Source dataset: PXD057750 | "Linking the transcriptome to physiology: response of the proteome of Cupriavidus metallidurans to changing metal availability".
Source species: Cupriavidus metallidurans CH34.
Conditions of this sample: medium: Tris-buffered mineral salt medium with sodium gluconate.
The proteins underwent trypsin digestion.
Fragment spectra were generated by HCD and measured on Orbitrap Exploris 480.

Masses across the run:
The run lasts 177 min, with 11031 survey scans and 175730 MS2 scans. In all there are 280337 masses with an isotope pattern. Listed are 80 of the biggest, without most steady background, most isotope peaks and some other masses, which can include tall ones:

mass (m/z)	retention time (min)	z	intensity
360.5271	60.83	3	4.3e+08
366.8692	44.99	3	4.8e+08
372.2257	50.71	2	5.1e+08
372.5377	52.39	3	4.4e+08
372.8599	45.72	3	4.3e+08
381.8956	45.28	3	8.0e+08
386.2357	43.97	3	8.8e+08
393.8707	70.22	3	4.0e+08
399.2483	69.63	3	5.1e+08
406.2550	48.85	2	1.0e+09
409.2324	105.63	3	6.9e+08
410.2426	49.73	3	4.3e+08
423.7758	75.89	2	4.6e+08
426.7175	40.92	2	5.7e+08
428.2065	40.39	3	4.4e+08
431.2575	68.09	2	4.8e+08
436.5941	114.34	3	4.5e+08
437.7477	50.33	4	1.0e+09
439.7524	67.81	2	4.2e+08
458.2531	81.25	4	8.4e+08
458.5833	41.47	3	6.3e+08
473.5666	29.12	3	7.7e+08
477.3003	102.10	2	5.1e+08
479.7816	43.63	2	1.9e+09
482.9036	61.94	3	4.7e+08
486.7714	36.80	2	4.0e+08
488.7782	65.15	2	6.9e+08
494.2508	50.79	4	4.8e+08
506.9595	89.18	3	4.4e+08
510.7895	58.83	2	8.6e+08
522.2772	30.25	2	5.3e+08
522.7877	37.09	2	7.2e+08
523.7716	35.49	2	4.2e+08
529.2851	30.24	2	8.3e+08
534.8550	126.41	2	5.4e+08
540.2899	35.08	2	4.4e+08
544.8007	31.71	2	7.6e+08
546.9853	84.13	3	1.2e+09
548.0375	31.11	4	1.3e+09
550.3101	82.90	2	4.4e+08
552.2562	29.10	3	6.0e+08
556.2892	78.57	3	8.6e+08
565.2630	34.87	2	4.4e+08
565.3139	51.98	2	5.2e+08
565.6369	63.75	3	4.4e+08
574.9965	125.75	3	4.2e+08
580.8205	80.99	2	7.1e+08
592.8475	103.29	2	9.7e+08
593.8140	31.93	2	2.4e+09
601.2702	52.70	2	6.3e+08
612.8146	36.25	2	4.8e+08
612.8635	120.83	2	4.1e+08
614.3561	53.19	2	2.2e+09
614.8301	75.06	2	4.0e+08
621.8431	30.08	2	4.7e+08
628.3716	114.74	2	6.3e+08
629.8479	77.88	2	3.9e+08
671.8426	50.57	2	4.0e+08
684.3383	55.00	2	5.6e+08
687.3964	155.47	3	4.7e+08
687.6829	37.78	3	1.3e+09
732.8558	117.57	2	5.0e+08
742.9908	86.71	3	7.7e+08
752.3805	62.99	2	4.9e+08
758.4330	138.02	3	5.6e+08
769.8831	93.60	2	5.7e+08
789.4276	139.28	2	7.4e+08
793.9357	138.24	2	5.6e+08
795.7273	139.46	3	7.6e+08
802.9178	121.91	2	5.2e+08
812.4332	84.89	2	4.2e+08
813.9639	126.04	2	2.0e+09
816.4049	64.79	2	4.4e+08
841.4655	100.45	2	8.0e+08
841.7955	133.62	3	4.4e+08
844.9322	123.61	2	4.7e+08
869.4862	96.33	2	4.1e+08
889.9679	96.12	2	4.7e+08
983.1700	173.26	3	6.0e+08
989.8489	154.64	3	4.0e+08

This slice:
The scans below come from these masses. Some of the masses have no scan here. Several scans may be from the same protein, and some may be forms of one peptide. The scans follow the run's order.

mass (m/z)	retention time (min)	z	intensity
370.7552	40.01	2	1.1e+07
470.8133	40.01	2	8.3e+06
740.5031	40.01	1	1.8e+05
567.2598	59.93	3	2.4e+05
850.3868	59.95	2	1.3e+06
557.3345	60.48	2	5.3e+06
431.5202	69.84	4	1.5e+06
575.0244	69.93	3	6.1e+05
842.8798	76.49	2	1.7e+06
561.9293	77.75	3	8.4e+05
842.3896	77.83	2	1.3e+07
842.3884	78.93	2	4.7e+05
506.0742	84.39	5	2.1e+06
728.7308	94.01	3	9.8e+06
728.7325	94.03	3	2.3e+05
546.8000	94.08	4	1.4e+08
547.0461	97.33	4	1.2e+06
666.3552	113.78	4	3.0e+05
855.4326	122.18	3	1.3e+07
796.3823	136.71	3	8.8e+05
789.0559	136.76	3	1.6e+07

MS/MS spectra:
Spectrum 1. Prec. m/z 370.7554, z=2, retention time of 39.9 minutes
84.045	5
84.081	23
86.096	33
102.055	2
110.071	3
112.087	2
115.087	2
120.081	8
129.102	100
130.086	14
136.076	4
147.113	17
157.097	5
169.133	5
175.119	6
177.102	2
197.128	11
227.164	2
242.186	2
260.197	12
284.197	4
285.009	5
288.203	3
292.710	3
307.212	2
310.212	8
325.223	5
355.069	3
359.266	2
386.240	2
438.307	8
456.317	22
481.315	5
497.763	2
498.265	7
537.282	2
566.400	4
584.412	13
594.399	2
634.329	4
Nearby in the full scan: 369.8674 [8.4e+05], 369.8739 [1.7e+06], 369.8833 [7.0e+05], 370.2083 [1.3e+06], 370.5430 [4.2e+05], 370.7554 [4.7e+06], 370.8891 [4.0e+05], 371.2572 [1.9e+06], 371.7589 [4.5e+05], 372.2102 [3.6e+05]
Labelled peaks: y(1) 147.113, y(2) 260.197, y(3) 359.266, y(4) 456.317, y(5) 584.412, y(5)^2 292.710, b(2) 157.097, b(5) 481.315, b(6) 594.399, y(1)-NH3 130.086, y(2)-H2O 242.186, y(4)-H2O 438.307, y(5)-NH3^2 284.197, a(2) 129.102, a(6) 566.400, internal PV-CO 169.133, internal PV 197.128, internal PVL 310.212, internal VKP 325.223, imm. K-NH3 84.081, imm. L/I 86.096
Shortlist:
1. GVKPVLK, 99%
From: Amino-acid-binding periplasmic abc transporter protein (Rmet_0690, Q1LQK0)

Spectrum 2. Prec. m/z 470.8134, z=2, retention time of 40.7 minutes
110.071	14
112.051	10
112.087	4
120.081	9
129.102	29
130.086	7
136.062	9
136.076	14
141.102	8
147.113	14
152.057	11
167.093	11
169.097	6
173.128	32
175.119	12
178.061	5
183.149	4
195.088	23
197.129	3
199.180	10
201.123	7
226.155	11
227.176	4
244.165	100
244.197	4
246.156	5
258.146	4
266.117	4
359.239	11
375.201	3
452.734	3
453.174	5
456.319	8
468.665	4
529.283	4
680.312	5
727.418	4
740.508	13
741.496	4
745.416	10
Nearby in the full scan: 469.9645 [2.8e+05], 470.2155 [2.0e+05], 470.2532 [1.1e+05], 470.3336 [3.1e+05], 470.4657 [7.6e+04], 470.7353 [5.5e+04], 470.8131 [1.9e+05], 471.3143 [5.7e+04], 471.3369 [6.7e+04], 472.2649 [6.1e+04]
Labelled peaks: y(1) 147.113, y(4) 456.319, y(7) 740.508, b(2) 201.123, b(3) 258.146, y(1)-H2O 129.102, y(1)-NH3 130.086, a(2) 173.128
Shortlist:
1. SLGVKPVLK, 95%
From: Amino-acid-binding periplasmic abc transporter protein (Rmet_0690, Q1LQK0)

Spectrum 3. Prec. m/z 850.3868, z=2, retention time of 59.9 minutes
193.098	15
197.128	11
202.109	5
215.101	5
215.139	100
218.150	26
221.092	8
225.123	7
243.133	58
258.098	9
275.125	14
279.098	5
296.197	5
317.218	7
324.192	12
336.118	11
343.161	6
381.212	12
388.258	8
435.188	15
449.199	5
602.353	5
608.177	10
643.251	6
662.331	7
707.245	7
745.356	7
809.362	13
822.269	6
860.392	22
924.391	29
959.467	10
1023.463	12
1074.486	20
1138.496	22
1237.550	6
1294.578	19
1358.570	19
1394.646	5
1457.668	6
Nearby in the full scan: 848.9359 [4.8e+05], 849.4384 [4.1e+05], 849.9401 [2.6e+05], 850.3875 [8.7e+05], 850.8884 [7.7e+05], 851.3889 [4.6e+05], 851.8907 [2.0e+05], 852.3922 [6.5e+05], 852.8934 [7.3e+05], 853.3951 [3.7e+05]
Labelled peaks: y(2) 218.150, y(3) 317.218, y(4) 388.258, y(6) 662.331, y(7) 809.362, y(8) 924.391, y(9) 1023.463, y(10) 1138.496, y(12) 1358.570, y(13) 1457.668, b(2) 243.133, y(8)-CH4SO 860.392, y(9)-CH4SO 959.467, y(10)-CH4SO 1074.486, y(11)-CH4SO 1237.550, y(12)-CH4SO 1294.578, b(2)-H2O 225.123, b(3)-H2O 324.192, b(4)-H2O 381.212, a(2) 215.139, internal GY-CO 193.098, internal DV 215.101, internal GY 221.092, internal YD 279.098, internal GYD 336.118, internal VGYD 435.188
Shortlist:
1. EIVGYDVDM[+15.9949]C[+57.0215]NAVAK, 99%
From: Amino-acid-binding periplasmic abc transporter protein (Rmet_0690, Q1LQK0)

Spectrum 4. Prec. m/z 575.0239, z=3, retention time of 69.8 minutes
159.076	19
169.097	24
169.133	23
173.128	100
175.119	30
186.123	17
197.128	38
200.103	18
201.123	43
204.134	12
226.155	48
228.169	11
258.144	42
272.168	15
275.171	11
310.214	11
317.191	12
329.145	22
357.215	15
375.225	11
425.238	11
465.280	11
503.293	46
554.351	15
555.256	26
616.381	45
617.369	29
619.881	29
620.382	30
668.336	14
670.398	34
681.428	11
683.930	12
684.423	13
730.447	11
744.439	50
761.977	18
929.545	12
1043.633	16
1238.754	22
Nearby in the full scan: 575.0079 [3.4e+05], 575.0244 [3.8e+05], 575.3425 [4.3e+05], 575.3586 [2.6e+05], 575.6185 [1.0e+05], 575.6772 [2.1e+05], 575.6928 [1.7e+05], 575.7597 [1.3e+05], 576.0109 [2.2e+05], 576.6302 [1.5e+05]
Relative to scan 2, the neutral mass is about 782.44 Da heavier. Shared peaks include scan 2's b(2) and b(3). Moved by the same mass: that scan's y(1) to 929.545 (y(8) here), y(4) to 1238.754 (y(11) here).
Labelled peaks: y(1) 175.119, y(3) 317.191, y(5) 503.293, y(6) 616.381, y(7) 744.439, y(8) 929.545, y(8)^2 465.280, y(11) 1238.754, y(11)^2 619.881, y(12)^2 683.930, y(14)^2 761.977, b(2) 201.123, b(3) 258.144, b(4) 357.215, b(7) 681.428, b(10)^2 554.351, b(14)-H2O^2 730.447, a(2) 173.128, internal PV-CO 169.133, internal PV 197.128, internal KP 226.155, internal VK 228.169, internal PVL 310.214, y(11)^2 isotope 620.382
Shortlist:
1. SLGVKPVLK[+57.0215]QISVAAR, 90%
From: Amino-acid-binding periplasmic abc transporter protein (Rmet_0690, Q1LQK0)

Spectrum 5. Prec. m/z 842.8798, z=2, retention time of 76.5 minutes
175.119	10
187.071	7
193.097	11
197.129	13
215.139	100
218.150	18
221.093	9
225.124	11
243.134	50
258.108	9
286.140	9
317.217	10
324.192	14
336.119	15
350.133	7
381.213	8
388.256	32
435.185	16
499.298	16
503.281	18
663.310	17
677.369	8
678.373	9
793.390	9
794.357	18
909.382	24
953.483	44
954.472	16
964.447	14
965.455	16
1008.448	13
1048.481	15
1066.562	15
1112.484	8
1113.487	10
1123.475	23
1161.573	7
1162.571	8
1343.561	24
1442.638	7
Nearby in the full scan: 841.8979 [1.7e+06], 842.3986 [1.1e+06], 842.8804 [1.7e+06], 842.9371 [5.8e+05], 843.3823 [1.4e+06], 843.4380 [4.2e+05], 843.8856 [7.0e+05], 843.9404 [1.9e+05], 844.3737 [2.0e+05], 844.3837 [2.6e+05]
Relative to scan 3, this peptide measures about 15.01 Da lighter. Recurring here: scan 3's b(2), y(2), y(3) and y(4). Shifted by that mass: scan 3's y(7) to 794.357, y(8) to 909.382, y(9) to 1008.448, y(10) to 1123.475, y(12) to 1343.561.
Labelled peaks: y(2) 218.150, y(3) 317.217, y(4) 388.256, y(5) 503.281, y(6) 663.310, y(7) 794.357, y(8) 909.382, y(9) 1008.448, y(10) 1123.475, y(12) 1343.561, y(13) 1442.638, b(2) 243.134, b(2)-H2O 225.124, b(3)-H2O 324.192, b(4)-H2O 381.213, a(2) 215.139, internal N[+0.9840]A 187.071, internal GY-CO 193.097, internal GY 221.093, internal N[+0.9840]AV 286.140, internal GYD 336.119, internal VGYD 435.185
Shortlist:
1. EIVGYDVDMC[+57.0215]N[+0.9840]AVAK, 99%
From: Amino-acid-binding periplasmic abc transporter protein (Rmet_0690, Q1LQK0)

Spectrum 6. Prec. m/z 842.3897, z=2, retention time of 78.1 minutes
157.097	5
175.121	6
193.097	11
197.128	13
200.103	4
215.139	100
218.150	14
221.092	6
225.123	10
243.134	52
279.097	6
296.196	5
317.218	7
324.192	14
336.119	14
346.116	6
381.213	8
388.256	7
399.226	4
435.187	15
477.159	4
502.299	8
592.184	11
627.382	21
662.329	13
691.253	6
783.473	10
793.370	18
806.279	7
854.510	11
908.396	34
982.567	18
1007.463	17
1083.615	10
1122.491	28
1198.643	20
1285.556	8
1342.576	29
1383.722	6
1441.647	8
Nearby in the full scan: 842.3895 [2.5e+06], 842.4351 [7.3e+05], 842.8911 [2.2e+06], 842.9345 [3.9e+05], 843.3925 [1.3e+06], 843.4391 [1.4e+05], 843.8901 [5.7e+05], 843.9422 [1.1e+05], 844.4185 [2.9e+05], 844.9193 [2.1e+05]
Against scan 5, this peptide measures about 0.98 Da lighter. The peaks in common include that scan's b(2), y(2), y(3) and y(4). Shifted by that mass: scan 5's y(5) to 502.299, y(6) to 662.329, y(7) to 793.370, y(8) to 908.396, y(9) to 1007.463.
Labelled peaks: y(2) 218.150, y(3) 317.218, y(4) 388.256, y(5) 502.299, y(6) 662.329, y(7) 793.370, y(8) 908.396, y(9) 1007.463, y(10) 1122.491, y(11) 1285.556, y(12) 1342.576, y(13) 1441.647, b(2) 243.134, b(4) 399.226, b(2)-H2O 225.123, b(3)-H2O 324.192, b(4)-H2O 381.213, a(2) 215.139, internal VG 157.097, internal GY-CO 193.097, internal GY 221.092, internal YD 279.097, internal GYD 336.119, internal C[+57.0215]NA 346.116, internal VGYD 435.187, internal MC[+57.0215]NA 477.159
Shortlist:
1. EIVGYDVDMC[+57.0215]NAVAK, 99%
From: Amino-acid-binding periplasmic abc transporter protein (Rmet_0690, Q1LQK0)

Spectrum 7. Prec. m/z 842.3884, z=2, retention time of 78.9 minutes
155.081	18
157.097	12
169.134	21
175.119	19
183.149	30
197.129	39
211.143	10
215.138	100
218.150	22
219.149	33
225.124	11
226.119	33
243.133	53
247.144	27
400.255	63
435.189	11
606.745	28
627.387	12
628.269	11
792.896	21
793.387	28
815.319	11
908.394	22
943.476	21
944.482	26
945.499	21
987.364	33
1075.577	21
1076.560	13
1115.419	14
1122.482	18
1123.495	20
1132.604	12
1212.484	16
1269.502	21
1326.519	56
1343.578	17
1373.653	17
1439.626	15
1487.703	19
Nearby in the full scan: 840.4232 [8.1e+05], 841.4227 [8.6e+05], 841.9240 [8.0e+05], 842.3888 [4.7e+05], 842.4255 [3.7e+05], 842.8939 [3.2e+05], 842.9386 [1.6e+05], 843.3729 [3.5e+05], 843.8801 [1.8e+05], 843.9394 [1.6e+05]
Same precursor as scan 6. Shared peaks include that scan's b(2), y(2), y(8) and y(10).
Labelled peaks: y(2) 218.150, y(8) 908.394, y(10) 1122.482, b(2) 243.133, b(2)-H2O 225.124, a(2) 215.138, internal VGYD 435.189, y(10) isotope 1123.495
Shortlist:
1. EIVGYDVDMC[+57.0215]NAVAK, 90%
From: Amino-acid-binding periplasmic abc transporter protein (Rmet_0690, Q1LQK0)

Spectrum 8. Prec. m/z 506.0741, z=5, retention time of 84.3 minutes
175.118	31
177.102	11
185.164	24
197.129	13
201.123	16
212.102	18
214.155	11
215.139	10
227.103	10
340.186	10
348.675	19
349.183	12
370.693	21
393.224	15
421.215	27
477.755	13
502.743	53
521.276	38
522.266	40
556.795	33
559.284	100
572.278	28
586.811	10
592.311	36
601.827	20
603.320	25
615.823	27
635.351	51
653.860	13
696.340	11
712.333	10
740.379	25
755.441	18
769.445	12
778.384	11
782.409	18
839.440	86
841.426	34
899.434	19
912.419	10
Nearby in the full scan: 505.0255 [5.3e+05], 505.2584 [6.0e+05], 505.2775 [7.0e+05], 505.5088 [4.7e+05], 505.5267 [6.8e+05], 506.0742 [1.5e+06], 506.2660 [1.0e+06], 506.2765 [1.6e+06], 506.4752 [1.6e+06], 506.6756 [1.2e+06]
Labelled peaks: y(1) 175.118, y(4) 603.320, y(5) 740.379, y(5)^2 370.693, y(6) 841.426, y(6)^2 421.215, y(7)^2 477.755, y(8)^2 521.276, y(9)^2 556.795, y(10)^2 592.311, b(3) 340.186, b(10)^2 559.284, b(11)^2 615.823, internal LT-H2O 197.129, internal SL 201.123, internal LT 215.139, internal PE 227.103
Shortlist:
1. LPELQQGHVDLLAASLTHNK[+57.0215]ER, 70%
From: Amino-acid-binding periplasmic abc transporter protein (Rmet_0690, Q1LQK0), if the peptide is right

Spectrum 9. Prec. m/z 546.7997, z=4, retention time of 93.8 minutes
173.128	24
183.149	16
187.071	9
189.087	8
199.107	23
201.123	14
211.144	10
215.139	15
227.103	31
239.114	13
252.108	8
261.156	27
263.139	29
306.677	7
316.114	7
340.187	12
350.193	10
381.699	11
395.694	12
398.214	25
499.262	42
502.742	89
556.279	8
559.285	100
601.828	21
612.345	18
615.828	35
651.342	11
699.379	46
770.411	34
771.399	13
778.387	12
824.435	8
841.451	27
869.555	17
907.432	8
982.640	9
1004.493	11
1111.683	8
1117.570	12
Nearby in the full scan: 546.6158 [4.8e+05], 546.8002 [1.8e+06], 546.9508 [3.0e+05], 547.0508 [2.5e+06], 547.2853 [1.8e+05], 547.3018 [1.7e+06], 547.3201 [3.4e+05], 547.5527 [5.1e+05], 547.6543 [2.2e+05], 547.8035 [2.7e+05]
Labelled peaks: y(2) 261.156, y(3) 398.214, y(4) 499.262, y(5) 612.345, y(5)^2 306.677, y(6) 699.379, y(6)^2 350.193, y(7) 770.411, y(8) 841.451, b(2) 211.144, b(3) 340.187, b(10) 1117.570, b(10)^2 559.285, b(11)^2 615.828, a(2) 183.149, internal SL-CO 173.128, internal PE-CO 199.107, internal SL 201.123, internal LT 215.139, internal PE 227.103, internal TH 239.114, internal HN 252.108
Shortlist:
1. LPELQQGHVDLLAASLTHNK, 99%
From: Amino-acid-binding periplasmic abc transporter protein (Rmet_0690, Q1LQK0)

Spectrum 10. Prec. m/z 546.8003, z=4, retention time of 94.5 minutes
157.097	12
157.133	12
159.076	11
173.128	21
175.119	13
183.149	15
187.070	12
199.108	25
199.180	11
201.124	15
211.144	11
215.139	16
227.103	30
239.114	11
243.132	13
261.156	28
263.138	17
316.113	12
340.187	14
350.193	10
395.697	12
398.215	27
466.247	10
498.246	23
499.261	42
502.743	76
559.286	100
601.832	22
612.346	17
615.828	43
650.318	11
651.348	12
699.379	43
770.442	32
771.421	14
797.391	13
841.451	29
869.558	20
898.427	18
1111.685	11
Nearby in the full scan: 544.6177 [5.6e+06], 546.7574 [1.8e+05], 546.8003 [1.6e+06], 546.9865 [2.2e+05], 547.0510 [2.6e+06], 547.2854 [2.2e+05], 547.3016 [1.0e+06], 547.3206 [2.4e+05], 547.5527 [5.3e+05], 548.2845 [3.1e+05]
Same precursor as scan 9. Shared peaks include scan 9's b(11)^2, y(2), y(3), y(4), y(5), y(6), y(6)^2 and y(8).
Labelled peaks: y(2) 261.156, y(3) 398.215, y(4) 499.261, y(5) 612.346, y(6) 699.379, y(6)^2 350.193, y(8) 841.451, b(2) 211.144, b(3) 340.187, b(10)^2 559.286, b(11)^2 615.828, a(2) 183.149, internal AS 159.076, internal SL-CO 173.128, internal PE-CO 199.108, internal SL 201.124, internal LT 215.139, internal PE 227.103, internal TH 239.114, internal EL 243.132
Shortlist:
1. LPELQQGHVDLLAASLTHNK, 99%
From: Amino-acid-binding periplasmic abc transporter protein (Rmet_0690, Q1LQK0)

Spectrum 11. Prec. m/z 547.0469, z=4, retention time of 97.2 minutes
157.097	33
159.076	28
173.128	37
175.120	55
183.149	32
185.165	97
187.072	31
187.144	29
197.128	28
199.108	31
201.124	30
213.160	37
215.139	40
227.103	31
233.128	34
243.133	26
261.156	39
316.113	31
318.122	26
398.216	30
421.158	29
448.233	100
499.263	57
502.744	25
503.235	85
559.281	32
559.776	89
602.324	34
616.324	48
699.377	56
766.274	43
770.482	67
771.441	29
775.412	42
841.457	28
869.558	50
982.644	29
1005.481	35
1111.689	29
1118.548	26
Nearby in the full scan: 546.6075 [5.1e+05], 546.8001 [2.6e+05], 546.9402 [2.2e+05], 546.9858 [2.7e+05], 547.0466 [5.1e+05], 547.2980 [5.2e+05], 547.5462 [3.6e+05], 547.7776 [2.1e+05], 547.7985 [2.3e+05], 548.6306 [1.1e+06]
Labelled peaks: y(2) 261.156, y(3) 398.216, y(4) 499.263, y(6) 699.377, y(8) 841.457, b(10) 1118.548, b(10)^2 559.776, b(11)^2 616.324, a(2) 183.149
Shortlist:
1. LPELQ[+0.9840]QGHVDLLAASLTHNK, 45%
2. LPELQQ[+0.9840]GHVDLLAASLTHNK, 40%
From: Amino-acid-binding periplasmic abc transporter protein (Rmet_0690, Q1LQK0)

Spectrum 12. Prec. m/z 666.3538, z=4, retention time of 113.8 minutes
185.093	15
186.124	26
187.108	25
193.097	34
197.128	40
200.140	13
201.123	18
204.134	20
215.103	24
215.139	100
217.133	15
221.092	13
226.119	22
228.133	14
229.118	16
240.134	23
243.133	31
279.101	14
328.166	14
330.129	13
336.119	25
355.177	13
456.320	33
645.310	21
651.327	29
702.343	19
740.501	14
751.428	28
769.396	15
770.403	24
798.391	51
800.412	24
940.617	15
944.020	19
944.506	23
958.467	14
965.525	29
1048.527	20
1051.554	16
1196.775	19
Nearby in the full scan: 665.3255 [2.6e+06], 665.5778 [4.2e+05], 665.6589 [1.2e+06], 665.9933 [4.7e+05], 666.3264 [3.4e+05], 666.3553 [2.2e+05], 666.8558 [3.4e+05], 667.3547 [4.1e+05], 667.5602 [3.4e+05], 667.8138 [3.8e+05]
Labelled peaks: y(4) 456.320, y(7) 740.501, y(9) 940.617, y(11) 1196.775, y(17)^2 944.020, b(2) 243.133, a(2) 215.139, internal DVD 330.129, internal GYD 336.119
Shortlist:
1. EIVGYDVDMC[+57.0215]NAVAK[+57.0215]SLGVKPVLK, 35%
From: Amino-acid-binding periplasmic abc transporter protein (Rmet_0690, Q1LQK0), if the peptide is right

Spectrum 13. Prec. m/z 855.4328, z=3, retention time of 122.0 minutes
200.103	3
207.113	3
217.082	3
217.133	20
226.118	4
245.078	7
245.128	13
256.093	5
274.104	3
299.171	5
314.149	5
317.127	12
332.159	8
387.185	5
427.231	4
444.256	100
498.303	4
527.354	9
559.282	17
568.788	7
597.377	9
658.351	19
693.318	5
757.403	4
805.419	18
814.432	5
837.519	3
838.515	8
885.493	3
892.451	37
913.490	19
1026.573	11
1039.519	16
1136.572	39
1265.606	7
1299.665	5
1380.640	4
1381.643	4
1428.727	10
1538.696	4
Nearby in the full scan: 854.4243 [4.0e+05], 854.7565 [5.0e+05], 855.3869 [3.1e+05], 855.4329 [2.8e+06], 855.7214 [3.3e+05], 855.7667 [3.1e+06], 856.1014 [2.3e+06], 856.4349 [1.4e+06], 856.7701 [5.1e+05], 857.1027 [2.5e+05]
Labelled peaks: y(4) 444.256, y(5) 559.282, y(6) 658.351, y(7) 805.419, y(8) 892.451, y(9) 1039.519, y(10) 1136.572, y(10)^2 568.788, y(11) 1265.606, y(12) 1380.640, b(5) 498.303, b(6) 597.377, b(7) 757.403, b(9) 913.490, b(10) 1026.573, b(13) 1299.665, y(4)-NH3 427.231, a(9) 885.493, internal TD 217.082, internal PF-CO 217.133, internal DE 245.078, internal PF 245.128, internal GTD-H2O 256.093, internal GTD 274.104, internal GQL 299.171, internal PFS-H2O 314.149, internal VC[+57.0215]G 317.127, internal PFS 332.159, internal LGTD 387.185, internal PFSFVD 693.318, y(12) isotope 1381.643
Shortlist:
1. AKGQLVC[+57.0215]GVLGTDEPFSFVDPATR, 99%
From: Amino-acid-binding periplasmic abc transporter protein (Rmet_0690, Q1LQK0)

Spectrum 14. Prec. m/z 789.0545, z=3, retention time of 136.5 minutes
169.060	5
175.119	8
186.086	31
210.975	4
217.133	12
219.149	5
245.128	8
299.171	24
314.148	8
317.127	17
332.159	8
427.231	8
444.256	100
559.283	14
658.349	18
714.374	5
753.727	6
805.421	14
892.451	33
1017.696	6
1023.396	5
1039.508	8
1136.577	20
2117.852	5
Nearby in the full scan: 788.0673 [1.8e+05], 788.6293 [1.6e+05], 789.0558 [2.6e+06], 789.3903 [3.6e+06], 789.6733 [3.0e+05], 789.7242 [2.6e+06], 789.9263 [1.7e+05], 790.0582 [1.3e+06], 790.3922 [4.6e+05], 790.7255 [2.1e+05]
Compared with scan 13, the neutral mass is about 199.13 Da lighter. Shared peaks include scan 13's y(4), y(5), y(6), y(7), y(8), y(9) and y(10). Shifted by that mass: that scan's b(5) to 299.171 (b(3) here).
Labelled peaks: y(1) 175.119, y(4) 444.256, y(5) 559.283, y(6) 658.349, y(7) 805.421, y(8) 892.451, y(9) 1039.508, y(10) 1136.577, b(2) 186.086, b(3) 299.171, y(4)-NH3 427.231, b(2)-NH3 169.060, internal PF-CO 217.133, internal PF 245.128, internal PFS-H2O 314.148, internal VC[+57.0215]G 317.127, internal PFS 332.159
Shortlist:
1. GQLVC[+57.0215]GVLGTDEPFSFVDPATR, 99%
From: Amino-acid-binding periplasmic abc transporter protein (Rmet_0690, Q1LQK0)

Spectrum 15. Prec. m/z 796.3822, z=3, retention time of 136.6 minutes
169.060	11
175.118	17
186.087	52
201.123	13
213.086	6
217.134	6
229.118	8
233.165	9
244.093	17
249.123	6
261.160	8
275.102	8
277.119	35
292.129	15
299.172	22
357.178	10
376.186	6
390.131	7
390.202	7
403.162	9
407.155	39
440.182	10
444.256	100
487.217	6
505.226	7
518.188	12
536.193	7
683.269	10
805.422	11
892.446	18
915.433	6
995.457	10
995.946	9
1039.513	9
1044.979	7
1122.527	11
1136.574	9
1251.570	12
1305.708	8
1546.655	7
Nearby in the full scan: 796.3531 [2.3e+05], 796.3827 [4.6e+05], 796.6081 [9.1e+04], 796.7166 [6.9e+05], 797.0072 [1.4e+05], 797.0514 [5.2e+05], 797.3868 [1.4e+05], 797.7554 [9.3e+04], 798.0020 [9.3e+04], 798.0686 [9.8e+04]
Relative to scan 14, this peptide measures about 21.98 Da heavier. The peaks in common include that scan's b(2), b(3), y(1), y(4), y(7), y(8), y(9) and y(10).
Labelled peaks: y(1) 175.118, y(4) 444.256, y(7) 805.422, y(8) 892.446, y(9) 1039.513, y(10) 1136.574, y(17)^2 915.433, y(18)^2 995.457, y(19)^2 1044.979, b(2) 186.087, b(3) 299.172, b(11) 1122.527, b(12) 1251.570, b(2)-NH3 169.060, internal DP 213.086
Shortlist:
1. GQLVC[+57.0215]GVLGTDEPFSFVDPATR with a sodium ion in place of a proton (+21.982 Da); the site is not settled, 90%
From: Amino-acid-binding periplasmic abc transporter protein (Rmet_0690, Q1LQK0)

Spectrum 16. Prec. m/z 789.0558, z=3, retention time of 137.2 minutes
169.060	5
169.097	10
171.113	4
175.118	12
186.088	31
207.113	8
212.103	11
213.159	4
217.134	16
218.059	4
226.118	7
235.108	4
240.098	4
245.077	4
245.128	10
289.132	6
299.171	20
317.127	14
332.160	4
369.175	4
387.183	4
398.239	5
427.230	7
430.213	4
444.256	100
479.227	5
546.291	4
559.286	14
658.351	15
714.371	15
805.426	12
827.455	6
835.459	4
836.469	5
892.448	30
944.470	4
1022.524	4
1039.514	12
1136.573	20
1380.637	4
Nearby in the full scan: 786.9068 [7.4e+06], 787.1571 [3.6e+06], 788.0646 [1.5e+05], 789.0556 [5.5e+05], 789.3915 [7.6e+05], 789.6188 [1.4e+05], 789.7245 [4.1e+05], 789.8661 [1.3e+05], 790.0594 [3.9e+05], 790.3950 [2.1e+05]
Same precursor as scan 14. Recurring here: scan 14's y(1), y(4), y(5), y(6), y(7), y(8), y(9) and y(10).
Labelled peaks: y(1) 175.118, y(4) 444.256, y(5) 559.286, y(6) 658.351, y(7) 805.426, y(8) 892.448, y(9) 1039.514, y(10) 1136.573, y(12) 1380.637, b(2) 186.088, b(3) 299.171, b(4) 398.239, b(7) 714.371, b(8) 827.455, y(4)-NH3 427.230, b(2)-NH3 169.060, internal PA 169.097, internal LG 171.113, internal FS-CO 207.113, internal LV 213.159, internal PF-CO 217.134, internal C[+57.0215]G 218.059, internal FS 235.108, internal DE 245.077, internal PF 245.128, internal VC[+57.0215]G 317.127, internal PFS 332.160, internal LVC[+57.0215]G 430.213, internal PFSF 479.227
Shortlist:
1. GQLVC[+57.0215]GVLGTDEPFSFVDPATR, 99%
From: Amino-acid-binding periplasmic abc transporter protein (Rmet_0690, Q1LQK0)

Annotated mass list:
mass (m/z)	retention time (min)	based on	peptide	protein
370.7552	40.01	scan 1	GVKPVLK	Amino-acid-binding periplasmic abc transporter protein (Q1LQK0)
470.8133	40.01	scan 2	SLGVKPVLK	Amino-acid-binding periplasmic abc transporter protein (Q1LQK0)
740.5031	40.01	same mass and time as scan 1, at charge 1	GVKPVLK	Amino-acid-binding periplasmic abc transporter protein (Q1LQK0)
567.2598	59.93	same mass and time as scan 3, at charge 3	EIVGYDVDM[+15.9949]C[+57.0215]NAVAK	Amino-acid-binding periplasmic abc transporter protein (Q1LQK0)
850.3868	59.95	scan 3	EIVGYDVDM[+15.9949]C[+57.0215]NAVAK	Amino-acid-binding periplasmic abc transporter protein (Q1LQK0)
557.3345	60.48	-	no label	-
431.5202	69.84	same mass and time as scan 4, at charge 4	SLGVKPVLK[+57.0215]QISVAAR	Amino-acid-binding periplasmic abc transporter protein (Q1LQK0)
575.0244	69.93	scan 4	SLGVKPVLK[+57.0215]QISVAAR	Amino-acid-binding periplasmic abc transporter protein (Q1LQK0)
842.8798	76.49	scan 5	EIVGYDVDMC[+57.0215]N[+0.9840]AVAK	Amino-acid-binding periplasmic abc transporter protein (Q1LQK0)
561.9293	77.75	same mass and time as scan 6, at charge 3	EIVGYDVDMC[+57.0215]NAVAK	Amino-acid-binding periplasmic abc transporter protein (Q1LQK0)
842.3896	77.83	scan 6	EIVGYDVDMC[+57.0215]NAVAK	Amino-acid-binding periplasmic abc transporter protein (Q1LQK0)
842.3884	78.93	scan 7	EIVGYDVDMC[+57.0215]NAVAK	Amino-acid-binding periplasmic abc transporter protein (Q1LQK0)
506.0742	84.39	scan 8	LPELQQGHVDLLAASLTHNK[+57.0215]ER (uncertain)	Amino-acid-binding periplasmic abc transporter protein (Q1LQK0), if the peptide is right
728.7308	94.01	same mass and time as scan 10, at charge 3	LPELQQGHVDLLAASLTHNK	Amino-acid-binding periplasmic abc transporter protein (Q1LQK0)
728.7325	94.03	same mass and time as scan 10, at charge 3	LPELQQGHVDLLAASLTHNK	Amino-acid-binding periplasmic abc transporter protein (Q1LQK0)
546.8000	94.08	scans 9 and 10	LPELQQGHVDLLAASLTHNK	Amino-acid-binding periplasmic abc transporter protein (Q1LQK0)
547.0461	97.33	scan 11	LPELQ[+0.9840]QGHVDLLAASLTHNK (site uncertain)	Amino-acid-binding periplasmic abc transporter protein (Q1LQK0)
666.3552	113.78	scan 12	EIVGYDVDMC[+57.0215]NAVAK[+57.0215]SLGVKPVLK (only a guess)	Amino-acid-binding periplasmic abc transporter protein (Q1LQK0), if the peptide is right
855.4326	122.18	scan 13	AKGQLVC[+57.0215]GVLGTDEPFSFVDPATR	Amino-acid-binding periplasmic abc transporter protein (Q1LQK0)
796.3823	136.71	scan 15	GQLVC[+57.0215]GVLGTDEPFSFVDPATR with a sodium ion in place of a proton (+21.982 Da) (unlocalised)	Amino-acid-binding periplasmic abc transporter protein (Q1LQK0)
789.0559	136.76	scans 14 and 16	GQLVC[+57.0215]GVLGTDEPFSFVDPATR	Amino-acid-binding periplasmic abc transporter protein (Q1LQK0)

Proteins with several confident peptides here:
- Scans 1, 2, 3, 4, 5, 6, 7, 9, 10, 11, 13, 14, 15 and 16: 7 peptides of Amino-acid-binding periplasmic abc transporter protein (Rmet_0690, Q1LQK0). These scans cover residues 38-112 of its 282 residues. Scans 8 and 12 may belong here too.